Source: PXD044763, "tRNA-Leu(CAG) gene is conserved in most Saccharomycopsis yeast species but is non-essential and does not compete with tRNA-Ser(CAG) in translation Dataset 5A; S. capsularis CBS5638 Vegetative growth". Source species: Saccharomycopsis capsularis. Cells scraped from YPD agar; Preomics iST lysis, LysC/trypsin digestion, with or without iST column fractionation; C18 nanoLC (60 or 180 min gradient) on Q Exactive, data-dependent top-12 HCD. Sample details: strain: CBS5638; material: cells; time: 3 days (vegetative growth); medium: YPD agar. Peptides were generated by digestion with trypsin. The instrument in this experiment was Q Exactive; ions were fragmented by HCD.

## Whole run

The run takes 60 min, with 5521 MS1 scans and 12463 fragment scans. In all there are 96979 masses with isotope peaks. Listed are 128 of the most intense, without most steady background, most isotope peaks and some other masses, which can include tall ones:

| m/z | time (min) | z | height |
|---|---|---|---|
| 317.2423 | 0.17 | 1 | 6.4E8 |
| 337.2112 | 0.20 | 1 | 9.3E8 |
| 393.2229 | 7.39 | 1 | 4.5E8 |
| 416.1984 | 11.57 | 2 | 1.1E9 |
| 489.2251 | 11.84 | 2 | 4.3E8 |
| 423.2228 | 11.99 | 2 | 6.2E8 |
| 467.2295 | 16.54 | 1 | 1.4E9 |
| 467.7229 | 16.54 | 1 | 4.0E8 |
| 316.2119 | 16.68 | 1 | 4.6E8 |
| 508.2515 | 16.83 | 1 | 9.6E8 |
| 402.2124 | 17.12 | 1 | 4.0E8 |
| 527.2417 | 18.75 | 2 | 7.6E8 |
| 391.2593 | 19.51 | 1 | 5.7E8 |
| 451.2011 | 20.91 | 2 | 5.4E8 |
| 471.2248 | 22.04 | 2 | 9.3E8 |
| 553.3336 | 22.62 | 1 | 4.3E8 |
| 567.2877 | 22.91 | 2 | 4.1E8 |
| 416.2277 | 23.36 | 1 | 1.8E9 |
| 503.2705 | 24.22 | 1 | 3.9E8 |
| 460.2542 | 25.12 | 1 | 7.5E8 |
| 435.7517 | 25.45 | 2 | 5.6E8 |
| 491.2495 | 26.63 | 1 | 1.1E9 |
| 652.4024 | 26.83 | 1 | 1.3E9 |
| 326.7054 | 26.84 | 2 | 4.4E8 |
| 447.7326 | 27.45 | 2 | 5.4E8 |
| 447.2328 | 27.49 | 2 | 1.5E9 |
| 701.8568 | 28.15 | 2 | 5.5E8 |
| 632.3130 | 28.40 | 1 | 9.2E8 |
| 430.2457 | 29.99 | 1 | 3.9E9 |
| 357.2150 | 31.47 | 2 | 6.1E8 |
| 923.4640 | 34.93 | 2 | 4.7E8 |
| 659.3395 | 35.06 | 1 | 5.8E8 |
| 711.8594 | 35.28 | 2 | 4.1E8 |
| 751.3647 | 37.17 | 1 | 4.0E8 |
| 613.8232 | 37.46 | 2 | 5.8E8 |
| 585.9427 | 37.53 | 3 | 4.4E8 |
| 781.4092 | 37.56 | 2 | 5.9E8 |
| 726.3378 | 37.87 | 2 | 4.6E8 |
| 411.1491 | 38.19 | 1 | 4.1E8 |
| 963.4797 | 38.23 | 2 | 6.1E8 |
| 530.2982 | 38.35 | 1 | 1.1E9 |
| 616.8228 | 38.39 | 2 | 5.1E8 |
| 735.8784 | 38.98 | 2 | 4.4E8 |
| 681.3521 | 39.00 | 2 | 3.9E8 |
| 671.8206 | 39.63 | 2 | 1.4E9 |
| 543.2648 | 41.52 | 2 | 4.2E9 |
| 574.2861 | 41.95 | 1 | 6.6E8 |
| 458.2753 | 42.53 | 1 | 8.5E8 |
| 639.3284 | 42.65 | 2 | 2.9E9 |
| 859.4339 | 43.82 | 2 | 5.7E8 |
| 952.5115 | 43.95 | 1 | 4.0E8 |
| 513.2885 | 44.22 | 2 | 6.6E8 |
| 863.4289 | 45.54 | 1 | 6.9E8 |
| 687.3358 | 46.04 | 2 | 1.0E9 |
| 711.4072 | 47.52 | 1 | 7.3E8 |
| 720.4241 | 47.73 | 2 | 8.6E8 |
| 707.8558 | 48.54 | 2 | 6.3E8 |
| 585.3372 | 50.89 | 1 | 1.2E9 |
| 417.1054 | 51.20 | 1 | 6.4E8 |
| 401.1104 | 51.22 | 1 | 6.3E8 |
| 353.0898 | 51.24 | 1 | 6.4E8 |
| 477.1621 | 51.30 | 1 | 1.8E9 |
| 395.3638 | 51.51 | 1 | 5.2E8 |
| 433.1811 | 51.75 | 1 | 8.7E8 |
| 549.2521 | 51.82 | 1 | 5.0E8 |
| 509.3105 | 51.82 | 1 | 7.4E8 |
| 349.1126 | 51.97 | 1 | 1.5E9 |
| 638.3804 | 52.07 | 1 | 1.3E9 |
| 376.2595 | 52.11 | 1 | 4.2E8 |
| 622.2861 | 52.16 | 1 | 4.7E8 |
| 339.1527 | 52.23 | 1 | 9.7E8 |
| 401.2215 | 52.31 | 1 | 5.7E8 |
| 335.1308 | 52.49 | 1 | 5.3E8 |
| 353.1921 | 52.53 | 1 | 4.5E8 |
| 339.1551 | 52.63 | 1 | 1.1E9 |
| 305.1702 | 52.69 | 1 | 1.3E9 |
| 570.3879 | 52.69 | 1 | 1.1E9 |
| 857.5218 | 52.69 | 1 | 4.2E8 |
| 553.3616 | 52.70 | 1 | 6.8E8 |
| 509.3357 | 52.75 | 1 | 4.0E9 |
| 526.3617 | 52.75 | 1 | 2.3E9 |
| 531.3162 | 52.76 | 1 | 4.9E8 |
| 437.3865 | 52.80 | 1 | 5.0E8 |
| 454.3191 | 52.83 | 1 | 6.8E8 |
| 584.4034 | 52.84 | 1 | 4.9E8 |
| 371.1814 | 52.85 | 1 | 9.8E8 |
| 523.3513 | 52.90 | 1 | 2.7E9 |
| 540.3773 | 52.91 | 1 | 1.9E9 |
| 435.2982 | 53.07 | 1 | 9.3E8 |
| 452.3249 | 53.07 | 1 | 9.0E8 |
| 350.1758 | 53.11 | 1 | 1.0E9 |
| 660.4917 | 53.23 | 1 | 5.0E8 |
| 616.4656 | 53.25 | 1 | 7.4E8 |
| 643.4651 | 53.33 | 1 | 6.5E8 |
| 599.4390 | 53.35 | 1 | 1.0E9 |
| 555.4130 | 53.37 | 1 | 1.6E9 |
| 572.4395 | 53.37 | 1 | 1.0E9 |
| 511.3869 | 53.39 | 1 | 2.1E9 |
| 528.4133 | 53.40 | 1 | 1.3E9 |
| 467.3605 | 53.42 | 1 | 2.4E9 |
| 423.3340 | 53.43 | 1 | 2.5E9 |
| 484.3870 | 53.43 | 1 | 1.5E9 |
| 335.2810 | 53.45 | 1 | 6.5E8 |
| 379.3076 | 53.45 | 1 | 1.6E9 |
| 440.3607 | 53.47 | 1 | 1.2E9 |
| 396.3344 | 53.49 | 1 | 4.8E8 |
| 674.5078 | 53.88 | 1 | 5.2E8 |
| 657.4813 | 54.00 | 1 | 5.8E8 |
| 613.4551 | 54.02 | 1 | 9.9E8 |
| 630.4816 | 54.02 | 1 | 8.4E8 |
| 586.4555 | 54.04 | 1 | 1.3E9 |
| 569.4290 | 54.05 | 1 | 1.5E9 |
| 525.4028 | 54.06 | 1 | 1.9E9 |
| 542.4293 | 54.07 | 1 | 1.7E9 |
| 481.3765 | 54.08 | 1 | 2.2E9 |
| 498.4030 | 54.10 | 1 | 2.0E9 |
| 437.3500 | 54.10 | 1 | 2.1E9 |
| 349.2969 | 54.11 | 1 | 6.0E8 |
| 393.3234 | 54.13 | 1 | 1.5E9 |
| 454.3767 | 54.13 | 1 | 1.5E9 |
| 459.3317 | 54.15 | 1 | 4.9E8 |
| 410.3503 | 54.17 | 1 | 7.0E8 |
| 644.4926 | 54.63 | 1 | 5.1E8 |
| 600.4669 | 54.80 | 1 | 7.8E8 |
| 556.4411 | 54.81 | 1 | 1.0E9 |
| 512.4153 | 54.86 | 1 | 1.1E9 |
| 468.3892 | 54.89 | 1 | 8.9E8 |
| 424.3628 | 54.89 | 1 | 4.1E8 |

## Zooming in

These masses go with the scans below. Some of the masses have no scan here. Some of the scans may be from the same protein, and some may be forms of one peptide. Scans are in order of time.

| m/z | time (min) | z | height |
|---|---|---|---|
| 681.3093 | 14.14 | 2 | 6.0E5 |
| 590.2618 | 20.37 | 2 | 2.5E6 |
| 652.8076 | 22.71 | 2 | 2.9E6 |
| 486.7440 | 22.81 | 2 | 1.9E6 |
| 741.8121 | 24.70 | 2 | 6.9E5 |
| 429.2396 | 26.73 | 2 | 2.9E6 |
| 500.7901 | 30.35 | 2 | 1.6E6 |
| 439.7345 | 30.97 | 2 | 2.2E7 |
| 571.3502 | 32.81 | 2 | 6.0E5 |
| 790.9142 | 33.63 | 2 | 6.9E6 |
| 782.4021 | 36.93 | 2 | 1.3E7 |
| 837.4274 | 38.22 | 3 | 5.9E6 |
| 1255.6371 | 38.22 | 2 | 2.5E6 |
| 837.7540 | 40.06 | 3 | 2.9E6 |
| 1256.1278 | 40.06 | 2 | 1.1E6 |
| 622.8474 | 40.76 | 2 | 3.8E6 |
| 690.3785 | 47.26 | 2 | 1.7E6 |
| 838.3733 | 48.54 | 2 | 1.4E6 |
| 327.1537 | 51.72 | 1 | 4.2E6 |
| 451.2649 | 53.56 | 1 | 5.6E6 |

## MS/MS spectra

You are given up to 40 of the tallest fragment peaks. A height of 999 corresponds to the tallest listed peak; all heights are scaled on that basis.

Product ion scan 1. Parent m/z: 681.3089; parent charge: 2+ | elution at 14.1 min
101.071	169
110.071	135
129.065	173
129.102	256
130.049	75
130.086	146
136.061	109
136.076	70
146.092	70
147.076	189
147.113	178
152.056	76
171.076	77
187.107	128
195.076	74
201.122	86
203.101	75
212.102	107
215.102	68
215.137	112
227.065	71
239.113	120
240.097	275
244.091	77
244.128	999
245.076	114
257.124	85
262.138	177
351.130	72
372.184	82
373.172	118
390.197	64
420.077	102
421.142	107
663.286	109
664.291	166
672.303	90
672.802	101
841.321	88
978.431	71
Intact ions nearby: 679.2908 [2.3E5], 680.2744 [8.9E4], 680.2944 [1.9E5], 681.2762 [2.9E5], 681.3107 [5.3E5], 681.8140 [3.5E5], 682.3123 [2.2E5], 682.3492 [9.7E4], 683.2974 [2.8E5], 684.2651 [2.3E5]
Marked peaks:
a1	101.071
y1-H2O	129.102
y1-NH3	130.086
y1	147.113
internal-ED-H2O	227.065
b2-H2O	239.113
b2-NH3	240.097
internal-QD	244.091
y2-H2O	244.128
internal-ED	245.076
b2	257.124
y2	262.138
y3-H2O	372.184
y3-NH3	373.172
y3	390.197
precursor-H2O++	672.303
precursor-NH3++	672.802
b7-H2O	841.321
First choice: QQQTEDELQDK (0.80)

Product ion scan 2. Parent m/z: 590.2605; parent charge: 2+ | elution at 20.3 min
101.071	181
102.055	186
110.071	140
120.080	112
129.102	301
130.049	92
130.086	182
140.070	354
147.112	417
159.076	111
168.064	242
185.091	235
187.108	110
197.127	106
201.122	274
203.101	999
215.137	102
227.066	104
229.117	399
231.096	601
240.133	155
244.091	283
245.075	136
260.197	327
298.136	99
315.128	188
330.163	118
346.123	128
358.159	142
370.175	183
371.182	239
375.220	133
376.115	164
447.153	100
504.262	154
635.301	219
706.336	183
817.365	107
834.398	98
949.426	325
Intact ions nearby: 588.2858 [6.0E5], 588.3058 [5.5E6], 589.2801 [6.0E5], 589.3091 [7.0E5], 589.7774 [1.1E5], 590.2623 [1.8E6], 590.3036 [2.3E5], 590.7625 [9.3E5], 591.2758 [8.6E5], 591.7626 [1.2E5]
Marked peaks:
Imm-Q	101.071
Imm-E	102.055
y1-H2O	129.102
y1-NH3	130.086
y1	147.112
internal-DI-CO	201.122
a2	203.101
internal-ED-H2O	227.066
internal-DI	229.117
b2	231.096
internal-DQ	244.091
internal-ED	245.075
y2	260.197
internal-DQA	315.128
b3	346.123
internal-EDI	358.159
y3	375.220
internal-MED	376.115
internal-AMED	447.153
y4	504.262
y5	635.301
y6	706.336
y7-NH3	817.365
y7	834.398
y8	949.426
First choice: TEDQAMEDIK (0.99)

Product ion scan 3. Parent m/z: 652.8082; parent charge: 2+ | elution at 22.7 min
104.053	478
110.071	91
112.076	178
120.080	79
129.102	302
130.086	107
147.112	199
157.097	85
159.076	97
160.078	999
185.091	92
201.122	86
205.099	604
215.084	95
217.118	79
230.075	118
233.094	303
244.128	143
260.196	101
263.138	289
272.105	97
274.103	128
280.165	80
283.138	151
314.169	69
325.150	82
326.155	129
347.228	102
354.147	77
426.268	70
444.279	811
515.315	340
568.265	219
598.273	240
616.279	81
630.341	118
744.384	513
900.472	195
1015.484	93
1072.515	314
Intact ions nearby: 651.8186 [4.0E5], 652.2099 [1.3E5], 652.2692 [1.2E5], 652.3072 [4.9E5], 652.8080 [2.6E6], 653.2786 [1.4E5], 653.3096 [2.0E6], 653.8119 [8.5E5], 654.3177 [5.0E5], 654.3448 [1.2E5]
Marked peaks:
Imm-M	104.053
y1-H2O	129.102
y1-NH3	130.086
y1	147.112
internal-GV	157.097
internal-TG	159.076
internal-PS	185.091
internal-SL	201.122
a2	205.099
b2-H2O	215.084
internal-ND	230.075
b2	233.094
y2	260.196
b3-H2O	272.105
internal-TGD	274.103
y3	347.228
y4-H2O	426.268
y4	444.279
y5	515.315
y6	630.341
y7	744.384
y9	900.472
y11	1072.515
First choice: MTGDGVNDAPSLK (0.99)

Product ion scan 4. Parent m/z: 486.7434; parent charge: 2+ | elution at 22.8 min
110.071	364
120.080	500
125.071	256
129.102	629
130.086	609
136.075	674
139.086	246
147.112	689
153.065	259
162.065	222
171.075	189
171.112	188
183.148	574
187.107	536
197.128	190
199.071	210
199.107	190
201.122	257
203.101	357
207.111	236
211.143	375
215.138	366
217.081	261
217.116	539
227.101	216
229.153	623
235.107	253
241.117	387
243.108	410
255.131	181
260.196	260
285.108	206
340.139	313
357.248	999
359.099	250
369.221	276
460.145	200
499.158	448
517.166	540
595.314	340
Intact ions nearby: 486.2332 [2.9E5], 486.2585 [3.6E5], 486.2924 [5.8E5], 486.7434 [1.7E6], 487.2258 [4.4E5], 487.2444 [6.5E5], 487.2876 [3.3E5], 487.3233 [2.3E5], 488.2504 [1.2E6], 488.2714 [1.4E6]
Marked peaks:
y1-H2O	129.102
y1-NH3	130.086
y1	147.112
y2	260.196
y3	357.248
b3	359.099
b4	460.145
b5-H2O	499.158
b5	517.166
First choice: (+26.02)-C(+57.02)GDTGVPLK (0.90)

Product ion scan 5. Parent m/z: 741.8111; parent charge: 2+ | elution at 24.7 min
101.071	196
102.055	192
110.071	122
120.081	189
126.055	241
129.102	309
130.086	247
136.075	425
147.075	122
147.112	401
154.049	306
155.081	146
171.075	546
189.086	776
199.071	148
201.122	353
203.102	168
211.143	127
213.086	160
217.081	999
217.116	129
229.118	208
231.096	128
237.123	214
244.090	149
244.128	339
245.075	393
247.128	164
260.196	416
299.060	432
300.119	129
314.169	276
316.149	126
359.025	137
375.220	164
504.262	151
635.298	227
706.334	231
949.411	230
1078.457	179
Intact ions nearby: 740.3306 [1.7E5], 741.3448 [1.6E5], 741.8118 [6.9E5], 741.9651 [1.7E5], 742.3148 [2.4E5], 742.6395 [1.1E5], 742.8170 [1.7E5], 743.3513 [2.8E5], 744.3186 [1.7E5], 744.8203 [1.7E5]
Against scan 2, this peptide measures about 303.10 Da heavier. Recurring here: scan 2's y1, y2, y3, y4, y5, y6 and y8.
Marked peaks:
Imm-Q	101.071
Imm-E	102.055
y1-H2O	129.102
y1-NH3	130.086
y1	147.112
a2	189.086
b2-H2O	199.071
b2	217.081
y2	260.196
y3	375.220
y4	504.262
y5	635.298
y6	706.334
y8	949.411
y9	1078.457
First choice: SESTEDQAMEDIK (0.99)

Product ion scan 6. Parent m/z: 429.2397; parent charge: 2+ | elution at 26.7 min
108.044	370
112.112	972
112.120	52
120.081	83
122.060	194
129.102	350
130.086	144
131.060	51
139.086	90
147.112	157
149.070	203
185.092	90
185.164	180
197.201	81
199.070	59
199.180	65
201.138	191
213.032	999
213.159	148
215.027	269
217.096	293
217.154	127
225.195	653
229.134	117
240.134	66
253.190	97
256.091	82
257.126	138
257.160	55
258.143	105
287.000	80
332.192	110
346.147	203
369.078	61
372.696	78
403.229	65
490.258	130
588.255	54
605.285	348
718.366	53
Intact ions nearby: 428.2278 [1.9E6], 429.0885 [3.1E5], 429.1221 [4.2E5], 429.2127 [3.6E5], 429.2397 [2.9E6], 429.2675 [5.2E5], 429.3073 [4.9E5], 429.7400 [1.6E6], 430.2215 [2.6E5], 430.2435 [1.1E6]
Marked peaks:
a1	112.112
y1-H2O	129.102
y1-NH3	130.086
y1	147.112
a2	225.195
b2	253.190
y2-H2O	257.160
y2-NH3	258.143
y3	332.192
y4	403.229
y5	490.258
y6-NH3	588.255
y6	605.285
y7	718.366
First choice: (+26.02)-ILDSAGQK (0.85)

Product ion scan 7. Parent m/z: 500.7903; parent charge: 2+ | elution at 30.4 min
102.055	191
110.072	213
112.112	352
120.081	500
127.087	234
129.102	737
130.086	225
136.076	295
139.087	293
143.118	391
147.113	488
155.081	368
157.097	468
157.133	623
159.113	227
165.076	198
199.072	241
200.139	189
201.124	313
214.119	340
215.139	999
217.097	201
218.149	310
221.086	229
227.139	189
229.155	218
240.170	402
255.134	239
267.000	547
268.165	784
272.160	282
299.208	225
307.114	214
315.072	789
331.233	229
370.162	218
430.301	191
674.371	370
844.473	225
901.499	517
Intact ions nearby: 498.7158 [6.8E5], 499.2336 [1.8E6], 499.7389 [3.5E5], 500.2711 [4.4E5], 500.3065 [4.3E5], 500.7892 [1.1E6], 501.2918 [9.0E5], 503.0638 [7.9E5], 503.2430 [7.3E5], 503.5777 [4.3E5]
Marked peaks:
Imm-E	102.055
a2	129.102
y1-NH3	130.086
b2-H2O	139.087
y1	147.113
b2	157.097
y2-H2O	200.139
y2-NH3	201.124
b3	214.119
y2	218.149
y3	331.233
y4	430.301
y6	674.371
y8	844.473
y9	901.499
First choice: VGGIEDVLAK (0.99)

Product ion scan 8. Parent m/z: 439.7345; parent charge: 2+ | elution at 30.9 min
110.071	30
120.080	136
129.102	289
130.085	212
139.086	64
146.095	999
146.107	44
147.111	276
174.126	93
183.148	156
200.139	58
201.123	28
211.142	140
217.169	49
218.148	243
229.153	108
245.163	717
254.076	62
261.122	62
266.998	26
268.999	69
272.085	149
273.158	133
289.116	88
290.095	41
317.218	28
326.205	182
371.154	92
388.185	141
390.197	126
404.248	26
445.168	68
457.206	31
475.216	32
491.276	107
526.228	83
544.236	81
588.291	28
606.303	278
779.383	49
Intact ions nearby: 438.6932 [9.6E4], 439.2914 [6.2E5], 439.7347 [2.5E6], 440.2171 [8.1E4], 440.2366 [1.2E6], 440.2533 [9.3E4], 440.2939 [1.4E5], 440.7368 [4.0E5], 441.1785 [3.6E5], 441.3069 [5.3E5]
Marked peaks: none
First choice: none found

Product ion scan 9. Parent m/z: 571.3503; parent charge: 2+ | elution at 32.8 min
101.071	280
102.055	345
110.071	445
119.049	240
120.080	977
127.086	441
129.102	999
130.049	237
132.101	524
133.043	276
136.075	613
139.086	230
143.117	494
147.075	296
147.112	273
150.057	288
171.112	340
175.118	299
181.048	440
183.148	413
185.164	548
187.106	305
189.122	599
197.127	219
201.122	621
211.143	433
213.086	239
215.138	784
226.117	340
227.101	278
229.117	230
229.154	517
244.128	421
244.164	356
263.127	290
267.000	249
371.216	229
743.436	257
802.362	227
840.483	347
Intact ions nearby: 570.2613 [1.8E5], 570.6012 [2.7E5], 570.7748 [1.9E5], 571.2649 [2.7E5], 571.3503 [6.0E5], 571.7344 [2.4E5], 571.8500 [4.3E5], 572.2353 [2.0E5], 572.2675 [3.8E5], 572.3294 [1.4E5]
Marked peaks:
Imm-Q	101.071
y1	132.101
y2-H2O	171.112
y2	189.122
b9	840.483
First choice: KLVAASQAALGL (0.70)

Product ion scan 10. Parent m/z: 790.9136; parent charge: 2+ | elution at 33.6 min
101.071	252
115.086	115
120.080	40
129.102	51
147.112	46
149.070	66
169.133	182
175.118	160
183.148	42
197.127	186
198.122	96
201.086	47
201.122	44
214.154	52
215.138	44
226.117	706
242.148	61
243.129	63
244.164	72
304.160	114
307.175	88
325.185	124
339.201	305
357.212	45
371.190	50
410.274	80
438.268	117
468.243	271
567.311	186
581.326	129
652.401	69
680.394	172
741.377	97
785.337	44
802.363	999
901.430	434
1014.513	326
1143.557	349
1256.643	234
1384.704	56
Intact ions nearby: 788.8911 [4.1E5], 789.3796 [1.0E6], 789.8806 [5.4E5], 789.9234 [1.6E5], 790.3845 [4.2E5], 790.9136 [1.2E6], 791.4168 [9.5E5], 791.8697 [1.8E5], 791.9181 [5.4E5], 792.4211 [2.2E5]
Marked peaks:
Imm-Q	101.071
a2	169.133
y1	175.118
b2	197.127
internal-PQ-CO	198.122
internal-AE	201.086
internal-QL-CO	214.154
internal-PQ	226.117
internal-QL	242.148
y2	304.160
b3-H2O	307.175
b3	325.185
internal-PQL	339.201
internal-QLE	371.190
a4	410.274
b4	438.268
internal-PQLE	468.243
b5	567.311
internal-PQLEI	581.326
a6	652.401
b6	680.394
y13++	741.377
y7-NH3	785.337
y7	802.363
y8	901.430
y9	1014.513
y10	1143.557
y11	1256.643
y12	1384.704
First choice: VPQLEIVPNSAEER (0.99)

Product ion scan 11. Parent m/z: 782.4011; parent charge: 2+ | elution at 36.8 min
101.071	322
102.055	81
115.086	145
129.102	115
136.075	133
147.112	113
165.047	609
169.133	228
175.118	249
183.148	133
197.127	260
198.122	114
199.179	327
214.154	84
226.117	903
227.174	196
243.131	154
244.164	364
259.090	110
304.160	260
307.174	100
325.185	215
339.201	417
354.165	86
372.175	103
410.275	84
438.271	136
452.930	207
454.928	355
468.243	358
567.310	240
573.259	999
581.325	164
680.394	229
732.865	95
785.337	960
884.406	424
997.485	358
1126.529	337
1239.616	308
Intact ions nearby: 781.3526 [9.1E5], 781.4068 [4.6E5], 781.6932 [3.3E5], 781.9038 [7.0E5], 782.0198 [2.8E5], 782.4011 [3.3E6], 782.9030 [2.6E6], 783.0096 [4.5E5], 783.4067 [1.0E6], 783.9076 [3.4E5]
Relative to scan 10, the neutral mass is about 17.02 Da lighter. The peaks in common include scan 10's b2, b3, b4, b5, b6, y1 and y2. Shifted by that mass: scan 10's y7 to 785.337, y8 to 884.406, y9 to 997.485, y10 to 1126.529, y11 to 1239.616.
Marked peaks:
Imm-Q	101.071
Imm-E	102.055
a2	169.133
y1	175.118
b2	197.127
internal-PQ-CO	198.122
internal-PQ	226.117
internal-LE	243.131
internal-EE	259.090
y2	304.160
b3-H2O	307.174
b3	325.185
internal-PQL	339.201
a4	410.275
b4	438.271
internal-PQLE	468.243
b5	567.310
y5-H2O	573.259
internal-PQLEI	581.325
b6	680.394
y13++	732.865
y7	785.337
y8	884.406
y9	997.485
y10	1126.529
y11	1239.616
First choice: VPQLEIVPN(-17.03)SAEER (0.70)

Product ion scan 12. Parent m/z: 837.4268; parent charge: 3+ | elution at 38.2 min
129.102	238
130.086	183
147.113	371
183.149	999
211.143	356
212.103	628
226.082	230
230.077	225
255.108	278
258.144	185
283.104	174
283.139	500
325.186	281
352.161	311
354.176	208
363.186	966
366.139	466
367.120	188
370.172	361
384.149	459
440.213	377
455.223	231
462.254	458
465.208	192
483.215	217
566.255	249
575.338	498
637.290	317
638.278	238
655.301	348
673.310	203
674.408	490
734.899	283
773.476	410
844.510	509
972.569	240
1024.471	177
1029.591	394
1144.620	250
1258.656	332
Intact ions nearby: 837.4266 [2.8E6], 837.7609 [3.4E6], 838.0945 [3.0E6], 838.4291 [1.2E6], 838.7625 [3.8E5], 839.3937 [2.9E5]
Marked peaks:
y1-H2O	129.102
y1-NH3	130.086
y1	147.113
internal-PI-CO	183.149
internal-PI	211.143
internal-PN	212.103
b2-H2O	226.082
internal-ND	230.077
y2-H2O	258.144
b3-H2O	283.104
internal-APN	283.139
internal-PIN	325.186
internal-APNA	354.176
y3	363.186
internal-PNAS	370.172
b4-H2O	384.149
internal-PIND	440.213
y4	462.254
b5-H2O	483.215
y5	575.338
b7-H2O	655.301
b7	673.310
y6	674.408
y15++	734.899
y7	773.476
y8	844.510
y10	972.569
b11-H2O	1024.471
y11	1029.591
y12	1144.620
y13	1258.656
First choice: ENGTVTAPNASPINDGGAAVVLVSEK (0.99)

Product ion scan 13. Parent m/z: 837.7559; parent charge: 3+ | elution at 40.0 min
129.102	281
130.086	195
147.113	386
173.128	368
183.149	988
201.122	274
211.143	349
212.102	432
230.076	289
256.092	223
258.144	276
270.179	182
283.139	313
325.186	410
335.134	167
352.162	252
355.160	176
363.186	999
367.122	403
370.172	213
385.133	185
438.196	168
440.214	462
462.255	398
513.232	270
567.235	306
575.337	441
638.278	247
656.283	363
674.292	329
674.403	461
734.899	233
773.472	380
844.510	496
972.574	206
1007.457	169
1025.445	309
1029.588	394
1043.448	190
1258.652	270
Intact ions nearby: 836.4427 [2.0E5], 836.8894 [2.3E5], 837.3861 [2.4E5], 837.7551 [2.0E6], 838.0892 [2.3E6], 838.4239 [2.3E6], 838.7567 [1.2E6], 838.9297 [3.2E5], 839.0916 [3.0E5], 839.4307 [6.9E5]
Compared with scan 12, the neutral mass is about 0.99 Da heavier. The peaks in common include that scan's y5, y6, y7, y8, y10, y11, y13 and y15++. Moved by the same mass: that scan's b7 to 674.292.
Marked peaks:
y1-H2O	129.102
y1-NH3	130.086
y1	147.113
internal-TV-CO	173.128
internal-PI-CO	183.149
internal-TV	201.122
internal-PI	211.143
internal-PN	212.102
internal-ND	230.076
y2-H2O	258.144
internal-AVV	270.179
internal-APN	283.139
internal-PIN	325.186
y3	363.186
internal-PNAS	370.172
b4-H2O	385.133
internal-PIND	440.214
y4	462.255
y5	575.337
b7-H2O	656.283
b7	674.292
y6	674.403
y15++	734.899
y7	773.472
y8	844.510
y10	972.574
b11-H2O	1025.445
y11	1029.588
b11	1043.448
y13	1258.652
First choice: EN(+0.98)GTVTAPNASPINDGGAAVVLVSEK (0.85)

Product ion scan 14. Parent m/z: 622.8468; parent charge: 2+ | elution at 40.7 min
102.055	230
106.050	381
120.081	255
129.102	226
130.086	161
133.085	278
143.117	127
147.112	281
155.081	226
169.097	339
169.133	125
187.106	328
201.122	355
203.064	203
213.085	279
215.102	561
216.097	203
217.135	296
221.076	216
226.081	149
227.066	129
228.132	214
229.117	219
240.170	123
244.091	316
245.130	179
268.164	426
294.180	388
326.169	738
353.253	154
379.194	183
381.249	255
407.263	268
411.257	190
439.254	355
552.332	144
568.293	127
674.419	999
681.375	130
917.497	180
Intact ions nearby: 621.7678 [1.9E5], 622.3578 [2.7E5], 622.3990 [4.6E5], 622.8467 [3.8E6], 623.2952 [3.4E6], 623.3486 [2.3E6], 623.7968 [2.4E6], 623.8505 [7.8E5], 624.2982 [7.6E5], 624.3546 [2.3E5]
Marked peaks:
Imm-E	102.055
Imm-F	120.081
y1-H2O	129.102
y1-NH3	130.086
y1	147.112
a2	187.106
b2	215.102
internal-PGI	268.164
y2	294.180
internal-PGIL	381.249
y3	407.263
y6	674.419
y8	917.497
First choice: VDLNEPGILFK (0.99)

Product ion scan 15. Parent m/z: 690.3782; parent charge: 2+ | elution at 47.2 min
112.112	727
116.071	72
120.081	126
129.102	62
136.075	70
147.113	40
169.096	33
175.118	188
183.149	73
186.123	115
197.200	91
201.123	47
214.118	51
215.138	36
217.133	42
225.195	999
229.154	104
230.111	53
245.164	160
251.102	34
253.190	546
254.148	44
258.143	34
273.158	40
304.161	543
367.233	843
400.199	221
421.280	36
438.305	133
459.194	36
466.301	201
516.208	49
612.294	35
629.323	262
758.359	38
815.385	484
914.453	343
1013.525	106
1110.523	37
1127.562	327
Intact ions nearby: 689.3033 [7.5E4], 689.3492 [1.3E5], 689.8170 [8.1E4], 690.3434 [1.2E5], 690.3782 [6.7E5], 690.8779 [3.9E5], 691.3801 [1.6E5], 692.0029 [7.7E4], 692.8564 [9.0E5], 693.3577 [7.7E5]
Marked peaks:
a1	112.112
y1	175.118
internal-NV-CO	186.123
internal-NV	214.118
a2	225.195
b2	253.190
y2	304.161
b3	367.233
a4	438.305
b4	466.301
y5-NH3	612.294
y5	629.323
y6	758.359
y7	815.385
y8	914.453
y9	1013.525
y10	1127.562
First choice: (+26.02)-IINVVGEPIDER (0.85)

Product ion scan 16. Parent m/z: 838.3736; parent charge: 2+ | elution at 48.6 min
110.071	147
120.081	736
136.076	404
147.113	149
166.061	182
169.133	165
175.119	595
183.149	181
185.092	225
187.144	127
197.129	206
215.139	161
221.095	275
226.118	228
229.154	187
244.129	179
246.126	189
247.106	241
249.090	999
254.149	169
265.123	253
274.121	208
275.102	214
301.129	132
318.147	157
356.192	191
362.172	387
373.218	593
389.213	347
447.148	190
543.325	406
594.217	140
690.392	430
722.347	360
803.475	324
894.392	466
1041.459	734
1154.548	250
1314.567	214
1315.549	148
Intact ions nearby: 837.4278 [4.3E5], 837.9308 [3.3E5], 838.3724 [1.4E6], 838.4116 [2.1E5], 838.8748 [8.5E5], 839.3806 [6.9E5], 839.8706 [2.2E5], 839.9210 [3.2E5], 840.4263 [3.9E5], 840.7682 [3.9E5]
Marked peaks:
Imm-F	120.081
y1	175.119
b2-CH4SO	185.092
internal-TI-CO	187.144
internal-TI-H2O	197.129
internal-TI	215.139
a2	221.095
internal-IC(+57.02)-CO	246.126
b2	249.090
internal-IC(+57.02)	274.121
b3	362.172
y3	389.213
y6	722.347
y8	894.392
y9	1041.459
y10	1154.548
y11	1314.567
First choice: M(+15.99)TIC(+57.02)IFGDAFDVDR (0.99)

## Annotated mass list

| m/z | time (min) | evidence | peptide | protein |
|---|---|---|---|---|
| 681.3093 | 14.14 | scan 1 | QQQTEDELQDK (uncertain) | CSN2 of Bos taurus, a contaminant, if the peptide is right |
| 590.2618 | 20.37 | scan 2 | TEDQAMEDIK | CSN1S1 of Bos taurus, a contaminant |
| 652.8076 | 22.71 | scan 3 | MTGDGVNDAPSLK | Plasma membrane ATPase (A0AAV5QTI6) |
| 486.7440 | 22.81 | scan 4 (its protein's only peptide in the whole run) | (+26.02)-C(+57.02)GDTGVPLK | Ribosomal 60S subunit protein L34A (A0AAV5QE37) (rests on one peptide) |
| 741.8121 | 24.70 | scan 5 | SESTEDQAMEDIK | CSN1S1 of Bos taurus, a contaminant |
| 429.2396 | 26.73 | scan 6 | (+26.02)-ILDSAGQK | 6-phosphogluconate dehydrogenase, decarboxylating (A0AAV5QPG0) |
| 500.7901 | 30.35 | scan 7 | VGGIEDVLAK | ATP synthase subunit beta (A0AAV5QQN3) |
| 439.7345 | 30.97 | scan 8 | unlabelled | - |
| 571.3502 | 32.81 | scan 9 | KLVAASQAALGL (uncertain) | ALB of Homo sapiens, a contaminant, if the peptide is right |
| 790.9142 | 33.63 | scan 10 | VPQLEIVPNSAEER | CSN1S1 of Bos taurus, a contaminant |
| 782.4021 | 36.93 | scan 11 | VPQLEIVPN(-17.03)SAEER (uncertain) | CSN1S1 of Bos taurus, a contaminant, if the peptide is right |
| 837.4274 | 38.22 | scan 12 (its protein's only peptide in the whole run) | ENGTVTAPNASPINDGGAAVVLVSEK | Acetyl-CoA acetyltransferase (A0AAV5QKM4) (rests on one peptide) |
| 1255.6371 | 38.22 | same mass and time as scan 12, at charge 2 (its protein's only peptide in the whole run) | ENGTVTAPNASPINDGGAAVVLVSEK | Acetyl-CoA acetyltransferase (A0AAV5QKM4) (rests on one peptide) |
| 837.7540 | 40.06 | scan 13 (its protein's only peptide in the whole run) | EN(+0.98)GTVTAPNASPINDGGAAVVLVSEK | Acetyl-CoA acetyltransferase (A0AAV5QKM4) (rests on one peptide) |
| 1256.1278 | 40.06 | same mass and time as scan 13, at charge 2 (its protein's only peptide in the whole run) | EN(+0.98)GTVTAPNASPINDGGAAVVLVSEK | Acetyl-CoA acetyltransferase (A0AAV5QKM4) (rests on one peptide) |
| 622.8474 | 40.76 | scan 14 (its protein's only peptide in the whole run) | VDLNEPGILFK | Ubiquitin carboxyl-terminal hydrolase (A0AAV5QDI7) (rests on one peptide) |
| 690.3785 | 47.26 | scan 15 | (+26.02)-IINVVGEPIDER | ATP synthase subunit beta (A0AAV5QQN3) |
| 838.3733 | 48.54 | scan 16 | M(+15.99)TIC(+57.02)IFGDAFDVDR | Ribosomal protein (A0AAV5QQF4) |
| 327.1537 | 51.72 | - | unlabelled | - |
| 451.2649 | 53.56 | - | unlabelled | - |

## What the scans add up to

- Scans 2, 5 and 10: 3 peptides of Alpha-S1-casein (CSN1S1, P02662, Bos taurus), a common contaminant. These scans cover residues 61-73 and 121-134 of its 214 residues. Scan 11 may belong here too.
- Scans 7 and 15: 2 peptides of ATP synthase subunit beta (DASC09_041120, A0AAV5QQN3, Saccharomycopsis crataegensis). These scans cover residues 120-131 and 485-494 of its 503 residues.